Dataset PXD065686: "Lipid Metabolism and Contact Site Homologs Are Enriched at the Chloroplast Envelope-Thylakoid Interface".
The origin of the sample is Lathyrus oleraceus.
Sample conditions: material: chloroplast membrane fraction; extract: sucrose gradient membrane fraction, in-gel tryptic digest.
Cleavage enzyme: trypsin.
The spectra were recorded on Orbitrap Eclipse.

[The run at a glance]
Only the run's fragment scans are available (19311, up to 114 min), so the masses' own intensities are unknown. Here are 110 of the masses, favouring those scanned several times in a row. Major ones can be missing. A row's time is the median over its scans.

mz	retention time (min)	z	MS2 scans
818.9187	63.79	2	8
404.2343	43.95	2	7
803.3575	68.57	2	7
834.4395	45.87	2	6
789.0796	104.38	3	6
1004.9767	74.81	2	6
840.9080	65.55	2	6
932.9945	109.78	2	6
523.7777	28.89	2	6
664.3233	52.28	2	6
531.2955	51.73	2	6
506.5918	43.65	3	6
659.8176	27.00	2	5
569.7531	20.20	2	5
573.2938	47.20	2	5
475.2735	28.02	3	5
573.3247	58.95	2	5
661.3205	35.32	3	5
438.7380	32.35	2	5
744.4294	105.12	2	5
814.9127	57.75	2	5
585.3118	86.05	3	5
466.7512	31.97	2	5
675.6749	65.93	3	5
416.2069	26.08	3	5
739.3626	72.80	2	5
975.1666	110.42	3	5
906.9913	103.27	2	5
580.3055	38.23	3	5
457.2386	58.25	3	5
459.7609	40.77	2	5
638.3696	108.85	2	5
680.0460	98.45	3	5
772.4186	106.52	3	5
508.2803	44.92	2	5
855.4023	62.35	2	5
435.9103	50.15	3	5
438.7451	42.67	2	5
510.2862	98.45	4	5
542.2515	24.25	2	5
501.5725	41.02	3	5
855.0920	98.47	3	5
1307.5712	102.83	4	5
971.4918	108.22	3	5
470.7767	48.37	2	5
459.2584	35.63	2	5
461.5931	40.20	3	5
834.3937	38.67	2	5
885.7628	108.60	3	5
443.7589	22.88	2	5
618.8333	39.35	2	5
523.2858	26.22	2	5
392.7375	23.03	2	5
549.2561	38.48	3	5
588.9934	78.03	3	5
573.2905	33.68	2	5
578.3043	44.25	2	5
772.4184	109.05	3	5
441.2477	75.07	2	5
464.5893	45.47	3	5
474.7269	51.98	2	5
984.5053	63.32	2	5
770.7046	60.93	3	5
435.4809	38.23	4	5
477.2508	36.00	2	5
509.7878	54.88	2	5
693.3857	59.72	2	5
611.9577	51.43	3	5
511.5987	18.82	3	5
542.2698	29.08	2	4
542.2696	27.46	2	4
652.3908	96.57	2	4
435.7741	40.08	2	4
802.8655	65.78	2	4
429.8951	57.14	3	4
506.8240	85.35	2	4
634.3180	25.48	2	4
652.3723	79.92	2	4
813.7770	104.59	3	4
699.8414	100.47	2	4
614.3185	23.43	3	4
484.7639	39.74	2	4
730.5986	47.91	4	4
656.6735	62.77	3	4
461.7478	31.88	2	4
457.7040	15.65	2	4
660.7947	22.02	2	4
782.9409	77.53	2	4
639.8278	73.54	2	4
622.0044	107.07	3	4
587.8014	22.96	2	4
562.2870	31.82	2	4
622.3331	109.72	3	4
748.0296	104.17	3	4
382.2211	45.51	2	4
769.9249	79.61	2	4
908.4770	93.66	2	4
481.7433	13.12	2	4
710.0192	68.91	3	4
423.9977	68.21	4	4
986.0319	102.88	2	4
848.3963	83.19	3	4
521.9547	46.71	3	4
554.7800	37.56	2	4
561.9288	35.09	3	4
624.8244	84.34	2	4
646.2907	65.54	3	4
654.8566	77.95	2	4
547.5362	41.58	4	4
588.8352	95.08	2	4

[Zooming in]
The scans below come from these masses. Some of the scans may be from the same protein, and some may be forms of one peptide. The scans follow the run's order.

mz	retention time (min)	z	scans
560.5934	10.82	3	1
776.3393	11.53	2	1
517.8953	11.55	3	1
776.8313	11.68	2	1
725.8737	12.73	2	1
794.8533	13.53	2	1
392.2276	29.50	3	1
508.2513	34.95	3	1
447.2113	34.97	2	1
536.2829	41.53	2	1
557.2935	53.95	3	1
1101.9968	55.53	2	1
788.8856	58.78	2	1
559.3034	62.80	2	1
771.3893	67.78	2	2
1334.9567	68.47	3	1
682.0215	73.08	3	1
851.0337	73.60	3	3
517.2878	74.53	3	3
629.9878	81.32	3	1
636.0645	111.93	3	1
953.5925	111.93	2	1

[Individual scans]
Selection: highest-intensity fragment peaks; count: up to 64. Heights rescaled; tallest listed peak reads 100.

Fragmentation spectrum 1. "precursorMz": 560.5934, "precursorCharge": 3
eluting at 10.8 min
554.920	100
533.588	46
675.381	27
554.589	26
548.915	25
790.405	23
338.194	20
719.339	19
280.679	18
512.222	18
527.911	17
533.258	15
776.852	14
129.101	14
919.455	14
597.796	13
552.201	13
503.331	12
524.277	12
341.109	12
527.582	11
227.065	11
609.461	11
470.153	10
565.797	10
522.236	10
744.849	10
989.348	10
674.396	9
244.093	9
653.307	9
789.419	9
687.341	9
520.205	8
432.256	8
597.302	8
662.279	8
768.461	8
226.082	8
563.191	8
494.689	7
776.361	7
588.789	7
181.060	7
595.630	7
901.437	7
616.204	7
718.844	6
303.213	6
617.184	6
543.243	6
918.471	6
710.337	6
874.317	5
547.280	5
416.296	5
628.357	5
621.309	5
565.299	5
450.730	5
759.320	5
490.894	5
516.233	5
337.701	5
Peak identities: 129.101 y1-H2O, 226.082 b2-H2O, 227.065 b2-NH3, 244.093 b2, 280.679 y5^2, 303.213 y2, 337.701 y6^2, 341.109 b3-NH3, 416.296 y3, 450.730 y8-H2O^2, 470.153 b4-NH3, 494.689 b8-H2O^2, 503.331 y4, 520.205 internal M[Oxidation]KED, 552.201 b9-NH3^2, 554.589 precursor-H2O^3, 554.920 precursor-NH3^3, 565.299 y10-CH4SO^2, 588.789 y10-NH3^2, 597.302 y10^2, 616.204 b5-H2O, 617.184 b5-NH3, 653.307 y11-NH3^2, 674.396 y6, 710.337 y12-NH3^2, 718.844 y12^2, 776.361 y13^2, 789.419 y7, 874.317 b7-NH3, 901.437 y8-NH3, 918.471 y8, 989.348 b8-NH3
Assignment: QDNEM[Oxidation]KEDNGSIRK [0.99]

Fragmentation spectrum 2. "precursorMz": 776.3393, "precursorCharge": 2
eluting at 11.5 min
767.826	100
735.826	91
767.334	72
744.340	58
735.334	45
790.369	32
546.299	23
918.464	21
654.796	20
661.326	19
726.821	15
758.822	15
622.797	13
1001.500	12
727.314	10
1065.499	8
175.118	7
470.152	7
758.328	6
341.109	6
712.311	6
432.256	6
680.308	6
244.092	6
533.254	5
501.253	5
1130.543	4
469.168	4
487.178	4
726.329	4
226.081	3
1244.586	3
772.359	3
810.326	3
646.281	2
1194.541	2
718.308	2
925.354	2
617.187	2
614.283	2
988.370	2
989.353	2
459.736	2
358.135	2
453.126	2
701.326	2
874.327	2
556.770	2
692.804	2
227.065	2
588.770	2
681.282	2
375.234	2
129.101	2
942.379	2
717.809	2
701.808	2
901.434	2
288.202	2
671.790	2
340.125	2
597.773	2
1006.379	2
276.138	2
Against scan 1, this peptide measures about 128.09 Da lighter. The peaks in common include scan 1's b2. Shifted by that mass: scan 1's y2 to 175.118 (y1 here), y3 to 288.202 (y2 here), y4 to 375.234 (y3 here), y6 to 546.299 (y5 here), y7 to 661.326 (y6 here).
Peak identities: 175.118 y1, 226.081 b2-H2O, 227.065 b2-NH3, 244.092 b2, 276.138 internal M[Oxidation]K, 288.202 y2, 340.125 b3-H2O, 341.109 b3-NH3, 358.135 b3, 375.234 y3, 432.256 y4, 459.736 y8^2, 469.168 b4-H2O, 470.152 b4-NH3, 487.178 b4, 501.253 y9-CH4SO^2, 533.254 y9^2, 546.299 y5, 588.770 y10-H2O^2, 597.773 y10^2, 617.187 b5-NH3, 622.797 y11-CH4SO^2, 646.281 y11-NH3^2, 654.796 y11^2, 661.326 y6, 680.308 y12-CH4SO^2, 712.311 y12^2, 744.340 precursor-CH4SO^2, 767.334 precursor-H2O^2, 767.826 precursor-NH3^2, 772.359 y7-H2O, 790.369 y7, 874.327 b7-NH3, 901.434 y8-NH3, 918.464 y8, 942.379 b8-CH4SO, 988.370 b8-H2O, 989.353 b8-NH3, 1001.500 y9-CH4SO, 1006.379 b8, 1065.499 y9, 1130.543 y10-CH4SO, 1194.541 y10, 1244.586 y11-CH4SO
Assignment: QDNEM[Oxidation]KEDNGSIR [0.99]

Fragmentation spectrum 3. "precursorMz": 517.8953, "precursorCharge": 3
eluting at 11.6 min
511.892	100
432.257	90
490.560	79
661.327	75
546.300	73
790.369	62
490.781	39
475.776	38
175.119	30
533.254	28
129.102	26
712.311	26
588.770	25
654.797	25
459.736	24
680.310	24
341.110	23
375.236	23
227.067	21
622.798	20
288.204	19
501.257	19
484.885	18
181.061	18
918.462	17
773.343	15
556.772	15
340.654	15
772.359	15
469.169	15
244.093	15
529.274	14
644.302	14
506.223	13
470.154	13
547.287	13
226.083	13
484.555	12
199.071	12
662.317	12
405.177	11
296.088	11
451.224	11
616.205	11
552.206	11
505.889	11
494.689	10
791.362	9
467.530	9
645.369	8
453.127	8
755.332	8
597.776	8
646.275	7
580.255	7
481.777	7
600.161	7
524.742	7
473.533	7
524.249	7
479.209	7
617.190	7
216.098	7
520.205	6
The same neutral mass as scan 2, at another charge and at about the same time. Shared peaks include scan 2's y6, y7, y8, y8^2, y9^2, y10^2, y11^2 and y12^2.
Peak identities: 175.119 y1, 216.098 a2, 226.083 b2-H2O, 227.067 b2-NH3, 244.093 b2, 288.204 y2, 341.110 b3-NH3, 375.236 y3, 432.257 y4, 451.224 y8-NH3^2, 459.736 y8^2, 469.169 b4-H2O, 470.154 b4-NH3, 494.689 b8-H2O^2, 501.257 y9-CH4SO^2, 511.892 precursor-H2O^3, 520.205 internal M[Oxidation]KED, 524.249 y9-H2O^2, 524.742 y9-NH3^2, 529.274 y5-NH3, 533.254 y9^2, 546.300 y5, 552.206 b9-NH3^2, 588.770 y10-H2O^2, 597.776 y10^2, 616.205 b5-H2O, 617.190 b5-NH3, 622.798 y11-CH4SO^2, 644.302 y6-NH3, 654.797 y11^2, 661.327 y6, 680.310 y12-CH4SO^2, 712.311 y12^2, 772.359 y7-H2O, 773.343 y7-NH3, 790.369 y7, 918.462 y8
Assignment: QDNEM[Oxidation]KEDNGSIR [0.99]

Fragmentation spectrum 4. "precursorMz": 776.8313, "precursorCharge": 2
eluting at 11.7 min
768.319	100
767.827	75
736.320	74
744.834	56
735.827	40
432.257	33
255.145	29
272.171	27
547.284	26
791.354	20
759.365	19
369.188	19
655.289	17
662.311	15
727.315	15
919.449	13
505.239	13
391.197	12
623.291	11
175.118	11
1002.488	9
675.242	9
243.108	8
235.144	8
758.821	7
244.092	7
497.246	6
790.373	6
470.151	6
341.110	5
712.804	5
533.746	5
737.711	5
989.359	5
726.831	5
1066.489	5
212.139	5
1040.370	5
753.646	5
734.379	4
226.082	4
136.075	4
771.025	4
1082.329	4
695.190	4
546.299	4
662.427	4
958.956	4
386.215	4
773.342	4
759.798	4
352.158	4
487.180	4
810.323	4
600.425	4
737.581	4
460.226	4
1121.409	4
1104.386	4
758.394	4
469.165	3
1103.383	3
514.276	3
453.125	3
Compared with scan 3, the neutral mass is about 0.98 Da heavier. Shared peaks include that scan's b2, y1 and y4. Moved by the same mass, divided by the ion's charge: that scan's y5 to 547.284, y6 to 662.311, y7 to 791.354, y8 to 919.449, y8^2 to 460.226.
Peak identities: 175.118 y1, 226.082 b2-H2O, 244.092 b2, 341.110 b3-NH3, 432.257 y4, 460.226 y8^2, 469.165 b4-H2O, 470.151 b4-NH3, 487.180 b4, 533.746 y9^2, 547.284 y5, 623.291 y11-CH4SO^2, 655.289 y11^2, 662.311 y6, 712.804 y12^2, 744.834 precursor-CH4SO^2, 767.827 precursor-H2O^2, 768.319 precursor-NH3^2, 773.342 y7-H2O, 791.354 y7, 919.449 y8, 989.359 b8-NH3, 1002.488 y9-CH4SO, 1066.489 y9, 1104.386 b9-NH3, 1121.409 b9
Assignment: QDNEM[Oxidation]KEDN[Deamidated]GSIR [0.99]

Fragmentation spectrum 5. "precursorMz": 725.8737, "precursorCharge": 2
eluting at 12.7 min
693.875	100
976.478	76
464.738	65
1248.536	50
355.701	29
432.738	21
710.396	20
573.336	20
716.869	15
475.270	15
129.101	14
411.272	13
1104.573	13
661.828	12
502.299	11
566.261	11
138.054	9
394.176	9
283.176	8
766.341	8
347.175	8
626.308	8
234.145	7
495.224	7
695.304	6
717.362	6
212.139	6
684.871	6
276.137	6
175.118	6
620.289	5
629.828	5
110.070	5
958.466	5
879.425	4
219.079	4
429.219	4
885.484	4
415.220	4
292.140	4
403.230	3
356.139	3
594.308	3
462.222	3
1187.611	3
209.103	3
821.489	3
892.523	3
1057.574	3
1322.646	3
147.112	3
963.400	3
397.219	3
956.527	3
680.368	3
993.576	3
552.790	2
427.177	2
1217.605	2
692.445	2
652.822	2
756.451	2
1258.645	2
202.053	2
Peak identities: 129.101 y1-H2O, 147.112 y1, 234.145 y2, 283.176 b3-CH4SO, 347.175 b3, 394.176 y3, 411.272 b4-CH4SO, 475.270 b4, 495.224 y4, 552.790 y10^2, 566.261 y5, 594.308 y11-CH4SO^2, 626.308 y11^2, 629.828 y12-CH4SO^2, 652.822 b12^2, 661.828 y12^2, 692.445 b7-CH4SO, 693.875 precursor-CH4SO^2, 695.304 y6, 716.869 precursor-H2O^2, 717.362 precursor-NH3^2, 756.451 b7, 766.341 y7, 821.489 b8-CH4SO, 879.425 y8, 885.484 b8, 892.523 b9-CH4SO, 956.527 b9, 958.466 y9-H2O, 976.478 y9, 993.576 b10-CH4SO, 1057.574 b10, 1104.573 y10, 1187.611 y11-CH4SO, 1217.605 b11, 1258.645 y12-CH4SO, 1322.646 y12
Assignment: KAM[Oxidation]KPLAEATC[Carbamidomethyl]SK [0.99]

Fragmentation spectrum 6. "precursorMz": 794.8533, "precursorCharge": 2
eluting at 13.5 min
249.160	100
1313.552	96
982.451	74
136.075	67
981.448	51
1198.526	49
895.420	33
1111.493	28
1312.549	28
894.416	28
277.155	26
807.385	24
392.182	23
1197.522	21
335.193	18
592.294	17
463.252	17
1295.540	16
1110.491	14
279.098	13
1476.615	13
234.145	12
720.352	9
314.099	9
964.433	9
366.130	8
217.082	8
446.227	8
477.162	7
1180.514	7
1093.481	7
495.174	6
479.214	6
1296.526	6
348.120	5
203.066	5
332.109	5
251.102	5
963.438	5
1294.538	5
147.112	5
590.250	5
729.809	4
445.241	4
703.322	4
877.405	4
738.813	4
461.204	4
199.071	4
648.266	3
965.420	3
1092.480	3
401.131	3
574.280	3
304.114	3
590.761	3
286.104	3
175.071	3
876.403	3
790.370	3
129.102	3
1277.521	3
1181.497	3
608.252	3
Peak identities: 129.102 y1-H2O, 136.075 imm Y, 147.112 y1, 175.071 internal SS, 199.071 internal SE-H2O, 203.066 internal DS, 217.082 internal SE, 234.145 y2, 249.160 a2, 251.102 internal YD-CO, 277.155 b2, 279.098 internal YD, 286.104 internal SES-H2O, 304.114 internal SES, 314.099 internal DSE-H2O, 332.109 internal DSE, 335.193 y3, 348.120 internal YDS-H2O, 366.130 internal YDS, 392.182 b3, 445.241 y4-H2O, 446.227 y4-NH3, 461.204 b4-H2O, 463.252 y4, 479.214 b4, 495.174 internal YDSE, 574.280 y5-H2O, 590.250 b5-H2O, 592.294 y5, 608.252 b5, 648.266 y12-NH3^2, 703.322 y6-NH3, 720.352 y6, 807.385 y7, 876.403 y8-H2O, 894.416 y8, 963.438 y9-H2O, 981.448 y9, 1092.480 y10-H2O, 1110.491 y10, 1197.522 y11, 1294.538 y12-H2O, 1312.549 y12
Assignment: IYDSESSSQEQTSK [0.99]

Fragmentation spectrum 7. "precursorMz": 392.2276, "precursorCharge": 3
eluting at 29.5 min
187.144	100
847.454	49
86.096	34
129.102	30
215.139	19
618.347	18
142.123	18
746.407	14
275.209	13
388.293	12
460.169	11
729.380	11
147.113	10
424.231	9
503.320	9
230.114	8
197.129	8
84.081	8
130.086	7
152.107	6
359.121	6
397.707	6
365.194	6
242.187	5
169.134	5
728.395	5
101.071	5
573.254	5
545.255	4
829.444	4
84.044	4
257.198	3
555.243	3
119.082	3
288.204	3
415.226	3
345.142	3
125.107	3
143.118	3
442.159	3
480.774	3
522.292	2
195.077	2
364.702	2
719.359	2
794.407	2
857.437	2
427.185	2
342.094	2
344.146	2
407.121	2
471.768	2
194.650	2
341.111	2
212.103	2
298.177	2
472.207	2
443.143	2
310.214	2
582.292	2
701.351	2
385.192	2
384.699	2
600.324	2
Peak identities: 84.044 imm Q-NH3, 84.081 imm K-NH3, 86.096 imm L/I, 101.071 imm Q, 129.102 y1-H2O, 130.086 y1-NH3, 147.113 y1, 187.144 a2, 194.650 y3^2, 197.129 b2-H2O, 212.103 internal TQ-H2O, 215.139 b2, 230.114 internal TQ, 242.187 internal LK, 257.198 y2-H2O, 275.209 y2, 310.214 b3-H2O, 344.146 internal DDL, 345.142 internal TQD, 359.121 internal QDD, 364.702 y6-H2O^2, 365.194 y6-NH3^2, 388.293 y3, 415.226 y7-H2O^2, 424.231 y7^2, 460.169 internal TQDD, 471.768 y8-H2O^2, 472.207 internal QDDL, 480.774 y8^2, 503.320 y4, 522.292 y9-H2O^2, 618.347 y5, 728.395 y6-H2O, 729.380 y6-NH3, 746.407 y6, 829.444 y7-H2O, 847.454 y7
Assignment: ITLTQDDLKK [0.99]

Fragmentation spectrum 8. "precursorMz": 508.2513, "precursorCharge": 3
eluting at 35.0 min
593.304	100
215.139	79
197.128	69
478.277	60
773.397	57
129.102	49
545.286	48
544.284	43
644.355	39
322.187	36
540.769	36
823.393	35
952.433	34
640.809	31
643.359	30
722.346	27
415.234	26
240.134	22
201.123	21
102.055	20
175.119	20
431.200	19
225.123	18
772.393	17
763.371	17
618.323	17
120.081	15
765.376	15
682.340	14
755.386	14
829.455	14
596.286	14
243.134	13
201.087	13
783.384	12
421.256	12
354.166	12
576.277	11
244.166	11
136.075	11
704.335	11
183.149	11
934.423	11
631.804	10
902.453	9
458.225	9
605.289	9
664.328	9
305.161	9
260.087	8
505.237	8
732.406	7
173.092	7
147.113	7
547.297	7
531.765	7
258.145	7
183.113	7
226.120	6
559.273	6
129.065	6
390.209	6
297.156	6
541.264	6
Peak identities: no ion series assigned
Assignment: unidentified

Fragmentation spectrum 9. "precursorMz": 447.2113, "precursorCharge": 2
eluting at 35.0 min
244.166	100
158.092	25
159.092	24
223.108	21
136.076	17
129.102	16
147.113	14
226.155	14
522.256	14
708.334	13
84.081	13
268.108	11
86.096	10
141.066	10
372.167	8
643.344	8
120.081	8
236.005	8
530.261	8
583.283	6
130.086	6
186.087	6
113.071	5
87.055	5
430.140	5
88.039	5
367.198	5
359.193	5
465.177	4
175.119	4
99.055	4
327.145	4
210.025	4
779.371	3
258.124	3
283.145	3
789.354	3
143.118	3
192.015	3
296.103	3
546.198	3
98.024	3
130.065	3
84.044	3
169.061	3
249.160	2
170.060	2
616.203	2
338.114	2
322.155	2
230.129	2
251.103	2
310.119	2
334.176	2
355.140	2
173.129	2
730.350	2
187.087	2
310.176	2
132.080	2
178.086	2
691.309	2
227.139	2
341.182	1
Peak identities: 84.081 imm K-NH3, 87.055 a1, 88.039 imm D, 129.102 y1-H2O, 130.086 y1-NH3, 136.076 imm Y, 147.113 y1, 158.092 a2, 159.092 imm W, 169.061 b2-NH3, 186.087 b2, 226.155 y2-H2O, 227.139 y2-NH3, 230.129 internal AW-CO, 244.166 y2, 258.124 internal AW, 341.182 y3-H2O, 355.140 b3-NH3, 359.193 y3, 372.167 b3, 465.177 internal WYD, 522.256 y4, 691.309 y5-NH3, 708.334 y5, 779.371 y6
Assignment: NAWYDPK [0.99]

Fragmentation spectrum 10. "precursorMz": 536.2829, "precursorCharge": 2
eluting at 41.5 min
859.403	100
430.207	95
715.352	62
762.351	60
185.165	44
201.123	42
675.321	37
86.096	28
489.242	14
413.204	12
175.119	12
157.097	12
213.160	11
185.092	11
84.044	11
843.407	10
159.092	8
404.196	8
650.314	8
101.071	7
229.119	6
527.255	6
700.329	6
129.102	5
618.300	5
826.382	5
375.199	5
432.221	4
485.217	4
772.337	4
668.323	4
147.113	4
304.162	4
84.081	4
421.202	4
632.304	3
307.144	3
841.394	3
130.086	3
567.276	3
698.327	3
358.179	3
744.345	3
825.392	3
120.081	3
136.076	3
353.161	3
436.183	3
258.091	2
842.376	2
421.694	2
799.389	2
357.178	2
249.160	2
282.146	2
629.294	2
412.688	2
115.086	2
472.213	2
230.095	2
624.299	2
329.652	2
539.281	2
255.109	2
Peak identities: 84.044 imm E-H2O, 86.096 imm L/I, 157.097 internal PS-CO, 159.092 imm W, 175.119 y1, 185.092 internal PS, 185.165 a2, 213.160 b2, 304.162 y2, 329.652 y5-NH3^2, 375.199 y3, 421.202 y7-H2O^2, 421.694 y7-NH3^2, 430.207 y7^2, 472.213 y4-NH3, 485.217 internal PSWN, 489.242 y4, 675.321 y5, 744.345 y6-H2O, 762.351 y6, 841.394 y7-H2O, 842.376 y7-NH3, 859.403 y7
Assignment: IVPSWNAER [0.99]

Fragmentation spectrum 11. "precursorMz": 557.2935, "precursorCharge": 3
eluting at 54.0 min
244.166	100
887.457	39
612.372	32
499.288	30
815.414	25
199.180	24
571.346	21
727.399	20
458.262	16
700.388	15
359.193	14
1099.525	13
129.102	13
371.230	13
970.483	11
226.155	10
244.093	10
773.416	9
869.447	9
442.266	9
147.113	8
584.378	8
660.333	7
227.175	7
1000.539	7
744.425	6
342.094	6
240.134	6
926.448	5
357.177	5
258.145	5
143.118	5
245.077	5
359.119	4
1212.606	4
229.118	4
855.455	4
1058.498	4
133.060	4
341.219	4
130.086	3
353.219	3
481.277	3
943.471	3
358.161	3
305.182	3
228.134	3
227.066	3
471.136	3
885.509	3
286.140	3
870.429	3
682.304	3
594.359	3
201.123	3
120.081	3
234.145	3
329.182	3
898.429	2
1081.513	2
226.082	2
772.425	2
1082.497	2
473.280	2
Peak identities: 129.102 y1-H2O, 130.086 y1-NH3, 147.113 y1, 201.123 internal ID-CO, 226.155 y2-H2O, 227.066 internal DE-H2O, 229.118 internal ID, 240.134 b2-H2O, 244.093 internal DQ, 244.166 y2, 245.077 internal DE, 258.145 b2, 286.140 internal GID, 353.219 b3-H2O, 357.177 internal IDQ, 358.161 internal DEL, 359.119 internal DQD, 359.193 y3, 371.230 b3, 442.266 b4, 458.262 y4, 481.277 b5-H2O, 499.288 b5, 571.346 y5, 584.378 a6, 594.359 b6-H2O, 612.372 b6, 700.388 y6, 727.399 b7, 815.414 y7, 855.455 b8, 926.448 y8-NH3, 943.471 y8, 970.483 b9, 1058.498 y9, 1081.513 b10-H2O, 1082.497 b10-NH3, 1099.525 b10, 1212.606 b11
Assignment: KEIAGIDQDELVDPK [0.99]

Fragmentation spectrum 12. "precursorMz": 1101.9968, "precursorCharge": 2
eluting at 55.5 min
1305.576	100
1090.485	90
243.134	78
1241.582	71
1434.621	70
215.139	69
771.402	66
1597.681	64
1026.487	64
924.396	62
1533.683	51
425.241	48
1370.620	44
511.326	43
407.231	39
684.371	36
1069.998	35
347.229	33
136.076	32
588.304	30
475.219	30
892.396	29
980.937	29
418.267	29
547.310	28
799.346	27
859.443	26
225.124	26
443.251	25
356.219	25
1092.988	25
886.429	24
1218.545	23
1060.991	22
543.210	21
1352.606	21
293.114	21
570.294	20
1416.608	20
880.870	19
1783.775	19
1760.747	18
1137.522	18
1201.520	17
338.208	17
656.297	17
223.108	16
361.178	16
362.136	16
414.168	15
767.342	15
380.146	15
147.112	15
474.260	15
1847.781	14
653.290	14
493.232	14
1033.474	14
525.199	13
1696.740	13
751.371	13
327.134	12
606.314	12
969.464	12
Peak identities: 136.076 imm Y, 147.112 y1, 215.139 a2, 225.124 b2-H2O, 243.134 b2, 293.114 internal YE, 327.134 internal YY, 338.208 b3-H2O, 347.229 y3, 356.219 b3, 362.136 internal YES-H2O, 380.146 internal YES, 414.168 internal SYY, 418.267 y4, 425.241 b4-H2O, 443.251 b4, 543.210 internal SYYE, 547.310 y5, 588.304 b5-H2O, 606.314 b5, 653.290 y12^2, 684.371 y6, 751.371 b6-H2O, 767.342 y14-CH4SO^2, 771.402 y7, 799.346 y14^2, 880.870 y15^2, 886.429 y8, 892.396 y16-CH4SO^2, 924.396 y16^2, 969.464 y9-CH4SO, 980.937 y17^2, 1026.487 y10-CH4SO, 1033.474 y9, 1069.998 precursor-CH4SO^2, 1090.485 y10, 1092.988 precursor-H2O^2, 1201.520 y11-NH3, 1218.545 y11, 1241.582 y12-CH4SO, 1305.576 y12, 1370.620 y13-CH4SO, 1416.608 y13-H2O, 1434.621 y13, 1533.683 y14-CH4SO, 1597.681 y14, 1696.740 y15-CH4SO, 1760.747 y15, 1783.775 y16-CH4SO, 1847.781 y16
Assignment: ELISYYESQGM[Oxidation]DSHEASLK [0.99]

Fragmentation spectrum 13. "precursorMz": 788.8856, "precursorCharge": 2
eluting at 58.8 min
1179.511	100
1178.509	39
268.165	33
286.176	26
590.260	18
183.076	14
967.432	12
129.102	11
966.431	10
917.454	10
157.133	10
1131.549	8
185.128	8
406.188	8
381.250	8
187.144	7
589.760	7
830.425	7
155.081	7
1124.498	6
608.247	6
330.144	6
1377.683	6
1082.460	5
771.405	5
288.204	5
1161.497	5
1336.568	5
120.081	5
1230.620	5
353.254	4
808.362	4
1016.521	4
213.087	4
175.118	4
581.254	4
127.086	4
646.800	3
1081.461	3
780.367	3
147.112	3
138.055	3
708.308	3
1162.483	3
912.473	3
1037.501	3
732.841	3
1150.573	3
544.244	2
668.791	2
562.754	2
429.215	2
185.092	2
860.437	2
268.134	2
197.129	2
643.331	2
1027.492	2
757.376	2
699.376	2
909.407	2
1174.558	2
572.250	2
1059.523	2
Peak identities: 157.133 a2, 175.118 y1, 185.128 b2, 268.165 b3-H2O, 286.176 b3, 381.250 b4-H2O, 406.188 y3, 589.760 y11^2, 608.247 y5, 780.367 precursor-NH3^2, 808.362 y7, 909.407 y8, 966.431 y9, 967.432 y9 iso1, 1081.461 y10, 1161.497 y11-NH3, 1178.509 y11
Assignment: ALTIPDGTTVSDAC[Carbamidomethyl]R [0.99]

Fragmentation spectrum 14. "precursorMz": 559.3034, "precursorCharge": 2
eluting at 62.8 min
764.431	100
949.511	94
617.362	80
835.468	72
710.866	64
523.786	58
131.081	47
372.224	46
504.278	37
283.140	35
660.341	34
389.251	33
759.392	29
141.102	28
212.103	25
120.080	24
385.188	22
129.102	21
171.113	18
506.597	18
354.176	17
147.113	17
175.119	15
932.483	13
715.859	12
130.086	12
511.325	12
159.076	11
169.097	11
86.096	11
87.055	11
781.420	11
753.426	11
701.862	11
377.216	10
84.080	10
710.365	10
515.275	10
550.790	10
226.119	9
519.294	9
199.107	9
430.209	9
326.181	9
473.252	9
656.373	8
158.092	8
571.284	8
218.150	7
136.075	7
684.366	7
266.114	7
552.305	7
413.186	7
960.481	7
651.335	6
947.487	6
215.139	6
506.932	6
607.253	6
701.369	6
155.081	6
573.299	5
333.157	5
Peak identities: 86.096 imm L/I, 87.055 imm N, 120.080 imm F, 141.102 a2, 158.092 y1-NH3, 169.097 b2, 175.119 y1, 212.103 internal PN, 215.139 internal TL, 266.114 b3-NH3, 283.140 b3, 326.181 a4, 333.157 internal NAF, 354.176 b4, 372.224 y3-NH3, 389.251 y3, 430.209 internal PNAF, 504.278 y4, 515.275 y9-NH3^2, 523.786 y9^2, 550.790 precursor-NH3^2, 617.362 y5, 764.431 y6, 835.468 y7, 932.483 y8-NH3, 949.511 y8
Assignment: APNAFIDTLR [0.99]

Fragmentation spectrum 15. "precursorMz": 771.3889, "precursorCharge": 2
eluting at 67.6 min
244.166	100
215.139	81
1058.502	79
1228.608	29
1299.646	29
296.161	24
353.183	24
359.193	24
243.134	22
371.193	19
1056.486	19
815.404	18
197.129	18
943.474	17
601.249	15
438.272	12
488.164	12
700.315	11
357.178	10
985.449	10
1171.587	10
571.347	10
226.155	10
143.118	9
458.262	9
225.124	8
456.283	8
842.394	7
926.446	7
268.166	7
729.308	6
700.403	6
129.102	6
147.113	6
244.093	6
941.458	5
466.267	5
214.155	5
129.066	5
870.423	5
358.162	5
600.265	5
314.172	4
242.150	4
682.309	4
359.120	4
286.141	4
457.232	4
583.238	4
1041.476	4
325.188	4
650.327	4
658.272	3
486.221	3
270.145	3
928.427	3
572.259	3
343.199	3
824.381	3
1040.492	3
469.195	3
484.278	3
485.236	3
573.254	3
Compared with scan 11, the neutral mass is about 128.10 Da lighter. The peaks in common include that scan's y1, y2, y3, y4, y5, y8 and y9. Moved by the same mass: that scan's b3 to 243.134 (b2 here), b4 to 314.172 (b3 here), b5 to 371.193 (b4 here), b6 to 484.278 (b5 here), b9 to 842.394 (b8 here).
Peak identities: 129.066 internal AG, 129.102 y1-H2O, 147.113 y1, 215.139 a2, 225.124 b2-H2O, 226.155 y2-H2O, 242.150 internal IAG, 243.134 b2, 244.093 internal DQ, 244.166 y2, 286.141 internal GID, 296.161 b3-H2O, 314.172 b3, 343.199 a4, 353.183 b4-H2O, 357.178 internal IDQ, 358.162 internal DEL, 359.120 internal DQD, 359.193 y3, 371.193 b4, 456.283 a5, 457.232 internal DELV, 458.262 y4, 466.267 b5-H2O, 484.278 b5, 486.221 internal QDEL, 488.164 internal DQDE, 571.347 y5, 650.327 y12^2, 824.381 b8-H2O, 842.394 b8, 926.446 y8-NH3, 943.474 y8, 1040.492 y9-H2O, 1041.476 y9-NH3, 1058.502 y9, 1171.587 y10, 1228.608 y11, 1299.646 y12
Assignment: EIAGIDQDELVDPK [0.99]

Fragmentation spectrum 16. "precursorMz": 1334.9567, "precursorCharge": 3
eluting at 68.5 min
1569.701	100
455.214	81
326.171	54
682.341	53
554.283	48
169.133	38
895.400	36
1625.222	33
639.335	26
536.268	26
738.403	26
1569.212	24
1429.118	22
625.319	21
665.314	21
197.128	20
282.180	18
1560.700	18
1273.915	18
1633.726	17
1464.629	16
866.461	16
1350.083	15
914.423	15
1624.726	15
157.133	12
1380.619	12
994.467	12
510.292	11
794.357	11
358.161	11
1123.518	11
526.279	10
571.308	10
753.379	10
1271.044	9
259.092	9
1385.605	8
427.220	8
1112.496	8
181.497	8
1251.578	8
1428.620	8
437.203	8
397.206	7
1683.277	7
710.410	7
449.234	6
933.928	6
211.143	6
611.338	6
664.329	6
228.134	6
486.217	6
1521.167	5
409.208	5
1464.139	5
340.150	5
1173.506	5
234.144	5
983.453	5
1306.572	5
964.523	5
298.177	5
Peak identities: 157.133 a2, 234.144 y2, 282.180 b3, 326.171 internal PVE, 340.150 internal VEE-H2O, 358.161 internal VEE, 449.234 y4, 455.214 internal PVEE, 486.217 internal EEVQ, 510.292 b5, 536.268 y5, 554.283 internal PVEEV, 611.338 a6, 639.335 b6, 665.314 y6, 682.341 internal PVEEVQ, 710.410 a7, 738.403 b7, 794.357 y7, 866.461 b8, 895.400 y8, 994.467 y9, 1112.496 y20^2, 1123.518 y10, 1251.578 y11, 1380.619 y12, 1428.620 y27^2, 1429.118 y27^2 iso1, 1464.139 y28^2, 1464.629 y28^2 iso1, 1560.700 y30-NH3^2, 1569.212 y30^2, 1624.726 y31-NH3^2, 1625.222 y31-NH3^2 iso1
Assignment: ALPVEEVQPLASASASNDGSDVENNKEQEVTEESNTSK [0.90]

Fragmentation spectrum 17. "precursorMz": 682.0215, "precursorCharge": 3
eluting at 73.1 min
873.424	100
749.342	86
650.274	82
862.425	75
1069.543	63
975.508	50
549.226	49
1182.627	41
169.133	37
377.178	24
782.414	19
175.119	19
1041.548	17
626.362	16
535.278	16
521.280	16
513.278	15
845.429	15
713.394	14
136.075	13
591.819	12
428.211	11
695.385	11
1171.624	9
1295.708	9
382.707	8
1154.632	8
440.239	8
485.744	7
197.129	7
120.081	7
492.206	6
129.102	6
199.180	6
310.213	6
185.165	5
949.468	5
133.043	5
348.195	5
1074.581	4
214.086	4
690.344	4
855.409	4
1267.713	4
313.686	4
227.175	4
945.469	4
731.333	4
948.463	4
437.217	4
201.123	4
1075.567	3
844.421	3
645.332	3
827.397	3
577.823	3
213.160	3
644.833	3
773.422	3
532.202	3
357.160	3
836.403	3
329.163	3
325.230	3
Peak identities: 133.043 imm C(cam), 169.133 internal PV-CO, 175.119 y1, 185.165 internal VL-CO, 197.129 internal PV, 199.180 internal LI-CO, 201.123 internal IS, 213.160 internal VL, 227.175 internal LI, 310.213 internal PVL, 313.686 b5^2, 348.195 b6-H2O^2, 357.160 internal C[Carbamidomethyl]PV, 377.178 y3, 428.211 b7-H2O^2, 437.217 b7^2, 485.744 b8^2, 492.206 y4, 513.278 b4, 532.202 y5-NH3, 535.278 b9^2, 549.226 y5, 591.819 b10^2, 626.362 b5, 650.274 y6, 695.385 b6-H2O, 713.394 b6, 731.333 y7-H2O, 749.342 y7, 844.421 y8-H2O, 845.429 a7, 855.409 b7-H2O, 862.425 y8, 873.424 b7, 975.508 y9, 1041.548 a9, 1069.543 b9, 1074.581 y10, 1154.632 a10, 1171.624 y11, 1182.627 b10, 1267.713 a11, 1295.708 b11
Assignment: RLNEISC[Carbamidomethyl]PVLIVTGDSDR [0.99]

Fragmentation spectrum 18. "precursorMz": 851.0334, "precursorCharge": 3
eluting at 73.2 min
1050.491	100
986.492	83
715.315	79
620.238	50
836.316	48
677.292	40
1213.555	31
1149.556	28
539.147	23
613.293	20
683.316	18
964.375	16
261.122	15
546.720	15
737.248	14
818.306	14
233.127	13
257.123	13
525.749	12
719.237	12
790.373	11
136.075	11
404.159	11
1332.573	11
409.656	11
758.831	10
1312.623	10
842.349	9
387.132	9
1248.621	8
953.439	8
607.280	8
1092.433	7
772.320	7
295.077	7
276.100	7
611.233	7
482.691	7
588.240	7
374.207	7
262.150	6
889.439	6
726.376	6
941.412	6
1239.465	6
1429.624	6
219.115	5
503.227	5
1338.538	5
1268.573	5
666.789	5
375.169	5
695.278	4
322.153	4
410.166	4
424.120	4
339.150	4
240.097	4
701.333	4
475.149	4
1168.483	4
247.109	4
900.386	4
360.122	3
Peak identities: no ion series assigned
Assignment: unidentified

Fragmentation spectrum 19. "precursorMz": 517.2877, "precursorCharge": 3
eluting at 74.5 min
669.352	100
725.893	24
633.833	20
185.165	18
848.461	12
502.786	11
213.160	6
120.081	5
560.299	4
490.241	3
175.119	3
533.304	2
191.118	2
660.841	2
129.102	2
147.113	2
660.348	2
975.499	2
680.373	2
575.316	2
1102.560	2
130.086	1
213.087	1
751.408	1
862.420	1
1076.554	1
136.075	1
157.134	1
Peak identities: 120.081 imm F, 175.119 y1, 185.165 a2, 213.160 b2, 490.241 internal AFDR, 502.786 y9^2, 533.304 y5, 560.299 y10^2, 633.833 y11^2, 660.348 y12-H2O^2, 660.841 y12-NH3^2, 669.352 y12^2, 680.373 y6, 725.893 y13^2, 751.408 y7, 848.461 y8, 1102.560 y10-NH3
Assignment: VLAFDRPAFGLTSR [0.99]

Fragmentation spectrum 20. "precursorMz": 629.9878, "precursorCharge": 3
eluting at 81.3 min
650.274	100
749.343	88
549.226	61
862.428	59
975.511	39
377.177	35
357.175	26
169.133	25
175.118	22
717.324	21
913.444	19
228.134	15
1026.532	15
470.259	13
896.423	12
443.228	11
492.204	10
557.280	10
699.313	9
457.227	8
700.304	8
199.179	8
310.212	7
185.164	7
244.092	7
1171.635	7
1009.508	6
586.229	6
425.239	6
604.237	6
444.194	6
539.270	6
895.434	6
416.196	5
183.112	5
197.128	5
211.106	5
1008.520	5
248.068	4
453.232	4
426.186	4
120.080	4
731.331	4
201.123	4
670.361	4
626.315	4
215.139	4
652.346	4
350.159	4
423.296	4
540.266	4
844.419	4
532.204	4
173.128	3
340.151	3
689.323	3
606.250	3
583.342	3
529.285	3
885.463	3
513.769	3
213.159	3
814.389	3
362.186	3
Compared with scan 17, the neutral mass is about 156.10 Da lighter. The peaks in common include scan 17's y3, y4, y5, y6, y7, y8, y9 and y11. Moved by the same mass: scan 17's b4 to 357.175 (b3 here), b5 to 470.259 (b4 here), b7 to 717.324 (b6 here), b9 to 913.444 (b8 here), b10 to 1026.532 (b9 here).
Peak identities: 169.133 internal PV-CO, 173.128 internal IS-CO, 175.118 y1, 183.112 internal IS-H2O, 185.164 internal VL-CO, 197.128 internal PV, 201.123 internal IS, 211.106 b2-NH3, 213.159 internal VL, 228.134 b2, 244.092 internal NE, 248.068 internal SC[Carbamidomethyl], 310.212 internal PVL, 340.151 b3-NH3, 357.175 b3, 377.177 y3, 423.296 internal PVLI, 444.194 internal SC[Carbamidomethyl]PV, 453.232 b4-NH3, 470.259 b4, 492.204 y4, 529.285 y10-NH3^2, 532.204 y5-NH3, 540.266 b5-NH3, 549.226 y5, 650.274 y6, 689.323 a6, 699.313 b6-H2O, 700.304 b6-NH3, 717.324 b6, 731.331 y7-H2O, 749.343 y7, 844.419 y8-H2O, 862.428 y8, 895.434 b8-H2O, 896.423 b8-NH3, 913.444 b8, 975.511 y9, 1008.520 b9-H2O, 1009.508 b9-NH3, 1026.532 b9, 1171.635 y11
Assignment: LNEISC[Carbamidomethyl]PVLIVTGDSDR [0.99]

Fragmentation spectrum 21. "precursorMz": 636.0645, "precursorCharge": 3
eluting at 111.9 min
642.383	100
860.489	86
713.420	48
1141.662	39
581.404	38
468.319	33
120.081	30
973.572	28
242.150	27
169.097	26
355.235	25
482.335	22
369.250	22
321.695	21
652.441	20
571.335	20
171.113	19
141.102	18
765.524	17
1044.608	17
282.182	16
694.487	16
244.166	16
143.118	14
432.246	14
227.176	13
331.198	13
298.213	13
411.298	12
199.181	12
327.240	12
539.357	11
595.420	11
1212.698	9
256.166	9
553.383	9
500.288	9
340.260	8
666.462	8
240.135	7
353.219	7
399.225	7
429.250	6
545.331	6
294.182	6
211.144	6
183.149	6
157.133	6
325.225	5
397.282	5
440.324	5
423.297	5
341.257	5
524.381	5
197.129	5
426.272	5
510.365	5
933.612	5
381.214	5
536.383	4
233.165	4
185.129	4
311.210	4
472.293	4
Peak identities: 120.081 imm F, 141.102 internal AP-CO, 143.118 a2, 157.133 internal AL-CO, 169.097 internal AP, 171.113 b2, 183.149 internal PL-CO, 185.129 internal AL, 199.181 internal LI-CO, 211.144 internal PL, 227.176 internal LI, 240.135 internal APA, 242.150 b3, 244.166 y2, 256.166 internal AAL, 282.182 internal IAP, 298.213 internal ALI, 321.695 y6^2, 327.240 a4, 331.198 y3, 340.260 internal LIL, 353.219 internal IAPA, 355.235 b4, 369.250 internal AALI, 399.225 internal PLTS, 411.298 internal ALIL, 429.250 internal PAIF, 432.246 y4, 440.324 a5, 468.319 b5, 500.288 internal PAIFA, 545.331 y5, 571.335 y11^2, 581.404 b6, 642.383 y6, 694.487 b7, 713.420 y7, 765.524 b8, 860.489 y8, 933.612 b10, 973.572 y9, 1044.608 y10, 1141.662 y11, 1212.698 y12
Assignment: VAALILIAPAIFAPLTSPK [0.99]

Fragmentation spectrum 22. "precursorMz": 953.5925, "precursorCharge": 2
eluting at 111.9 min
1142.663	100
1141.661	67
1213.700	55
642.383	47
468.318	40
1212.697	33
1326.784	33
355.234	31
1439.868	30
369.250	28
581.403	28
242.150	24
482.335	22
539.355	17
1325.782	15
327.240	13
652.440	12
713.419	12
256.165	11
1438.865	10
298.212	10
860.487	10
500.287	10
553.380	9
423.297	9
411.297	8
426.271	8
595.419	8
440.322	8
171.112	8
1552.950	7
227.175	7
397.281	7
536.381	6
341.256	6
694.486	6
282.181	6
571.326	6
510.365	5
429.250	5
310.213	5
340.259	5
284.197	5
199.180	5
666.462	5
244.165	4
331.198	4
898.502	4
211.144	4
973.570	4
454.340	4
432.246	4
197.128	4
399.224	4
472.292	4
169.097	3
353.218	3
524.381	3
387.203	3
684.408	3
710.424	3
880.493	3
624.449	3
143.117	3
The same neutral mass as scan 21, in a different charge state and at about the same time. Recurring here: scan 21's y3, y4, y6, y7, y8, y9, y11 and y12.
Peak identities: 143.117 a2, 169.097 internal AP, 171.112 b2, 199.180 internal LI-CO, 211.144 internal PL, 227.175 internal LI, 242.150 b3, 244.165 y2, 256.165 internal AAL, 282.181 internal IAP, 298.212 internal ALI, 327.240 a4, 331.198 y3, 340.259 internal LIL, 353.218 internal IAPA, 355.234 b4, 369.250 internal AALI, 399.224 internal PLTS, 411.297 internal ALIL, 429.250 internal PAIF, 432.246 y4, 440.322 a5, 468.318 b5, 500.287 internal PAIFA, 581.403 b6, 642.383 y6, 694.486 b7, 713.419 y7, 860.487 y8, 973.570 y9, 1141.661 y11, 1212.697 y12, 1325.782 y13, 1438.865 y14
Assignment: VAALILIAPAIFAPLTSPK [0.99]

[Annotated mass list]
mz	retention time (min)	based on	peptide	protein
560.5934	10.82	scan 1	QDNEM[Oxidation]KEDNGSIRK	AB hydrolase-1 domain-containing protein (A0A9D4WPN5)
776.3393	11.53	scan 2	QDNEM[Oxidation]KEDNGSIR	AB hydrolase-1 domain-containing protein (A0A9D4WPN5)
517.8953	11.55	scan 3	QDNEM[Oxidation]KEDNGSIR	AB hydrolase-1 domain-containing protein (A0A9D4WPN5)
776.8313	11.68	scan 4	QDNEM[Oxidation]KEDN[Deamidated]GSIR	AB hydrolase-1 domain-containing protein (A0A9D4WPN5)
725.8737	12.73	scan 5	KAM[Oxidation]KPLAEATC[Carbamidomethyl]SK	AB hydrolase-1 domain-containing protein (A0A9D4WPN5)
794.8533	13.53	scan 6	IYDSESSSQEQTSK	AB hydrolase-1 domain-containing protein (A0A9D4WPN5)
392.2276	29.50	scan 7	ITLTQDDLKK	ribose-5-phosphate isomerase (A0A9D4VLC4)
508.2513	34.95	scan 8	unassigned	-
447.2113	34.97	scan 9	NAWYDPK	AB hydrolase-1 domain-containing protein (A0A9D4WPN5)
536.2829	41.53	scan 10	IVPSWNAER	AB hydrolase-1 domain-containing protein (A0A9D4WPN5)
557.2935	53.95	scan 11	KEIAGIDQDELVDPK	AB hydrolase-1 domain-containing protein (A0A9D4WPN5)
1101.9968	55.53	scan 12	ELISYYESQGM[Oxidation]DSHEASLK	Uncharacterized protein (A0A9D4ZTV3)
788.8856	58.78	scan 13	ALTIPDGTTVSDAC[Carbamidomethyl]R	CBS domain-containing protein cbscbspb3 (A0A9D4WL89)
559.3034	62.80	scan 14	APNAFIDTLR	CBS domain-containing protein cbscbspb3 (A0A9D4WL89)
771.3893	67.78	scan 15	EIAGIDQDELVDPK	AB hydrolase-1 domain-containing protein (A0A9D4WPN5)
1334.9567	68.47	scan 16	ALPVEEVQPLASASASNDGSDVENNKEQEVTEESNTSK	PPF-1
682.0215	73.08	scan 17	RLNEISC[Carbamidomethyl]PVLIVTGDSDR	AB hydrolase-1 domain-containing protein (A0A9D4WPN5)
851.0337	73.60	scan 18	unassigned	-
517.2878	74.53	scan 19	VLAFDRPAFGLTSR	AB hydrolase-1 domain-containing protein (A0A9D4WPN5)
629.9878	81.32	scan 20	LNEISC[Carbamidomethyl]PVLIVTGDSDR	AB hydrolase-1 domain-containing protein (A0A9D4WPN5)
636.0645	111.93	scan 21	VAALILIAPAIFAPLTSPK	AB hydrolase-1 domain-containing protein (A0A9D4WPN5)
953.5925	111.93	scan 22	VAALILIAPAIFAPLTSPK	AB hydrolase-1 domain-containing protein (A0A9D4WPN5)

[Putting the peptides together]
- Scans 1, 2, 3, 4, 5, 6, 9, 10, 11, 15, 17, 19, 20, 21 and 22: 12 peptides of AB hydrolase-1 domain-containing protein (KIW84_052192, A0A9D4WPN5). These scans cover residues 72-86, 107-120, 140-166, 226-244, 253-266, 333-339 and 384-410 of its 462 residues.
- Scans 13 and 14: 2 peptides of CBS domain-containing protein cbscbspb3 (KIW84_051893, A0A9D4WL89). These scans cover residues 46-60 and 184-193 of its 520 residues.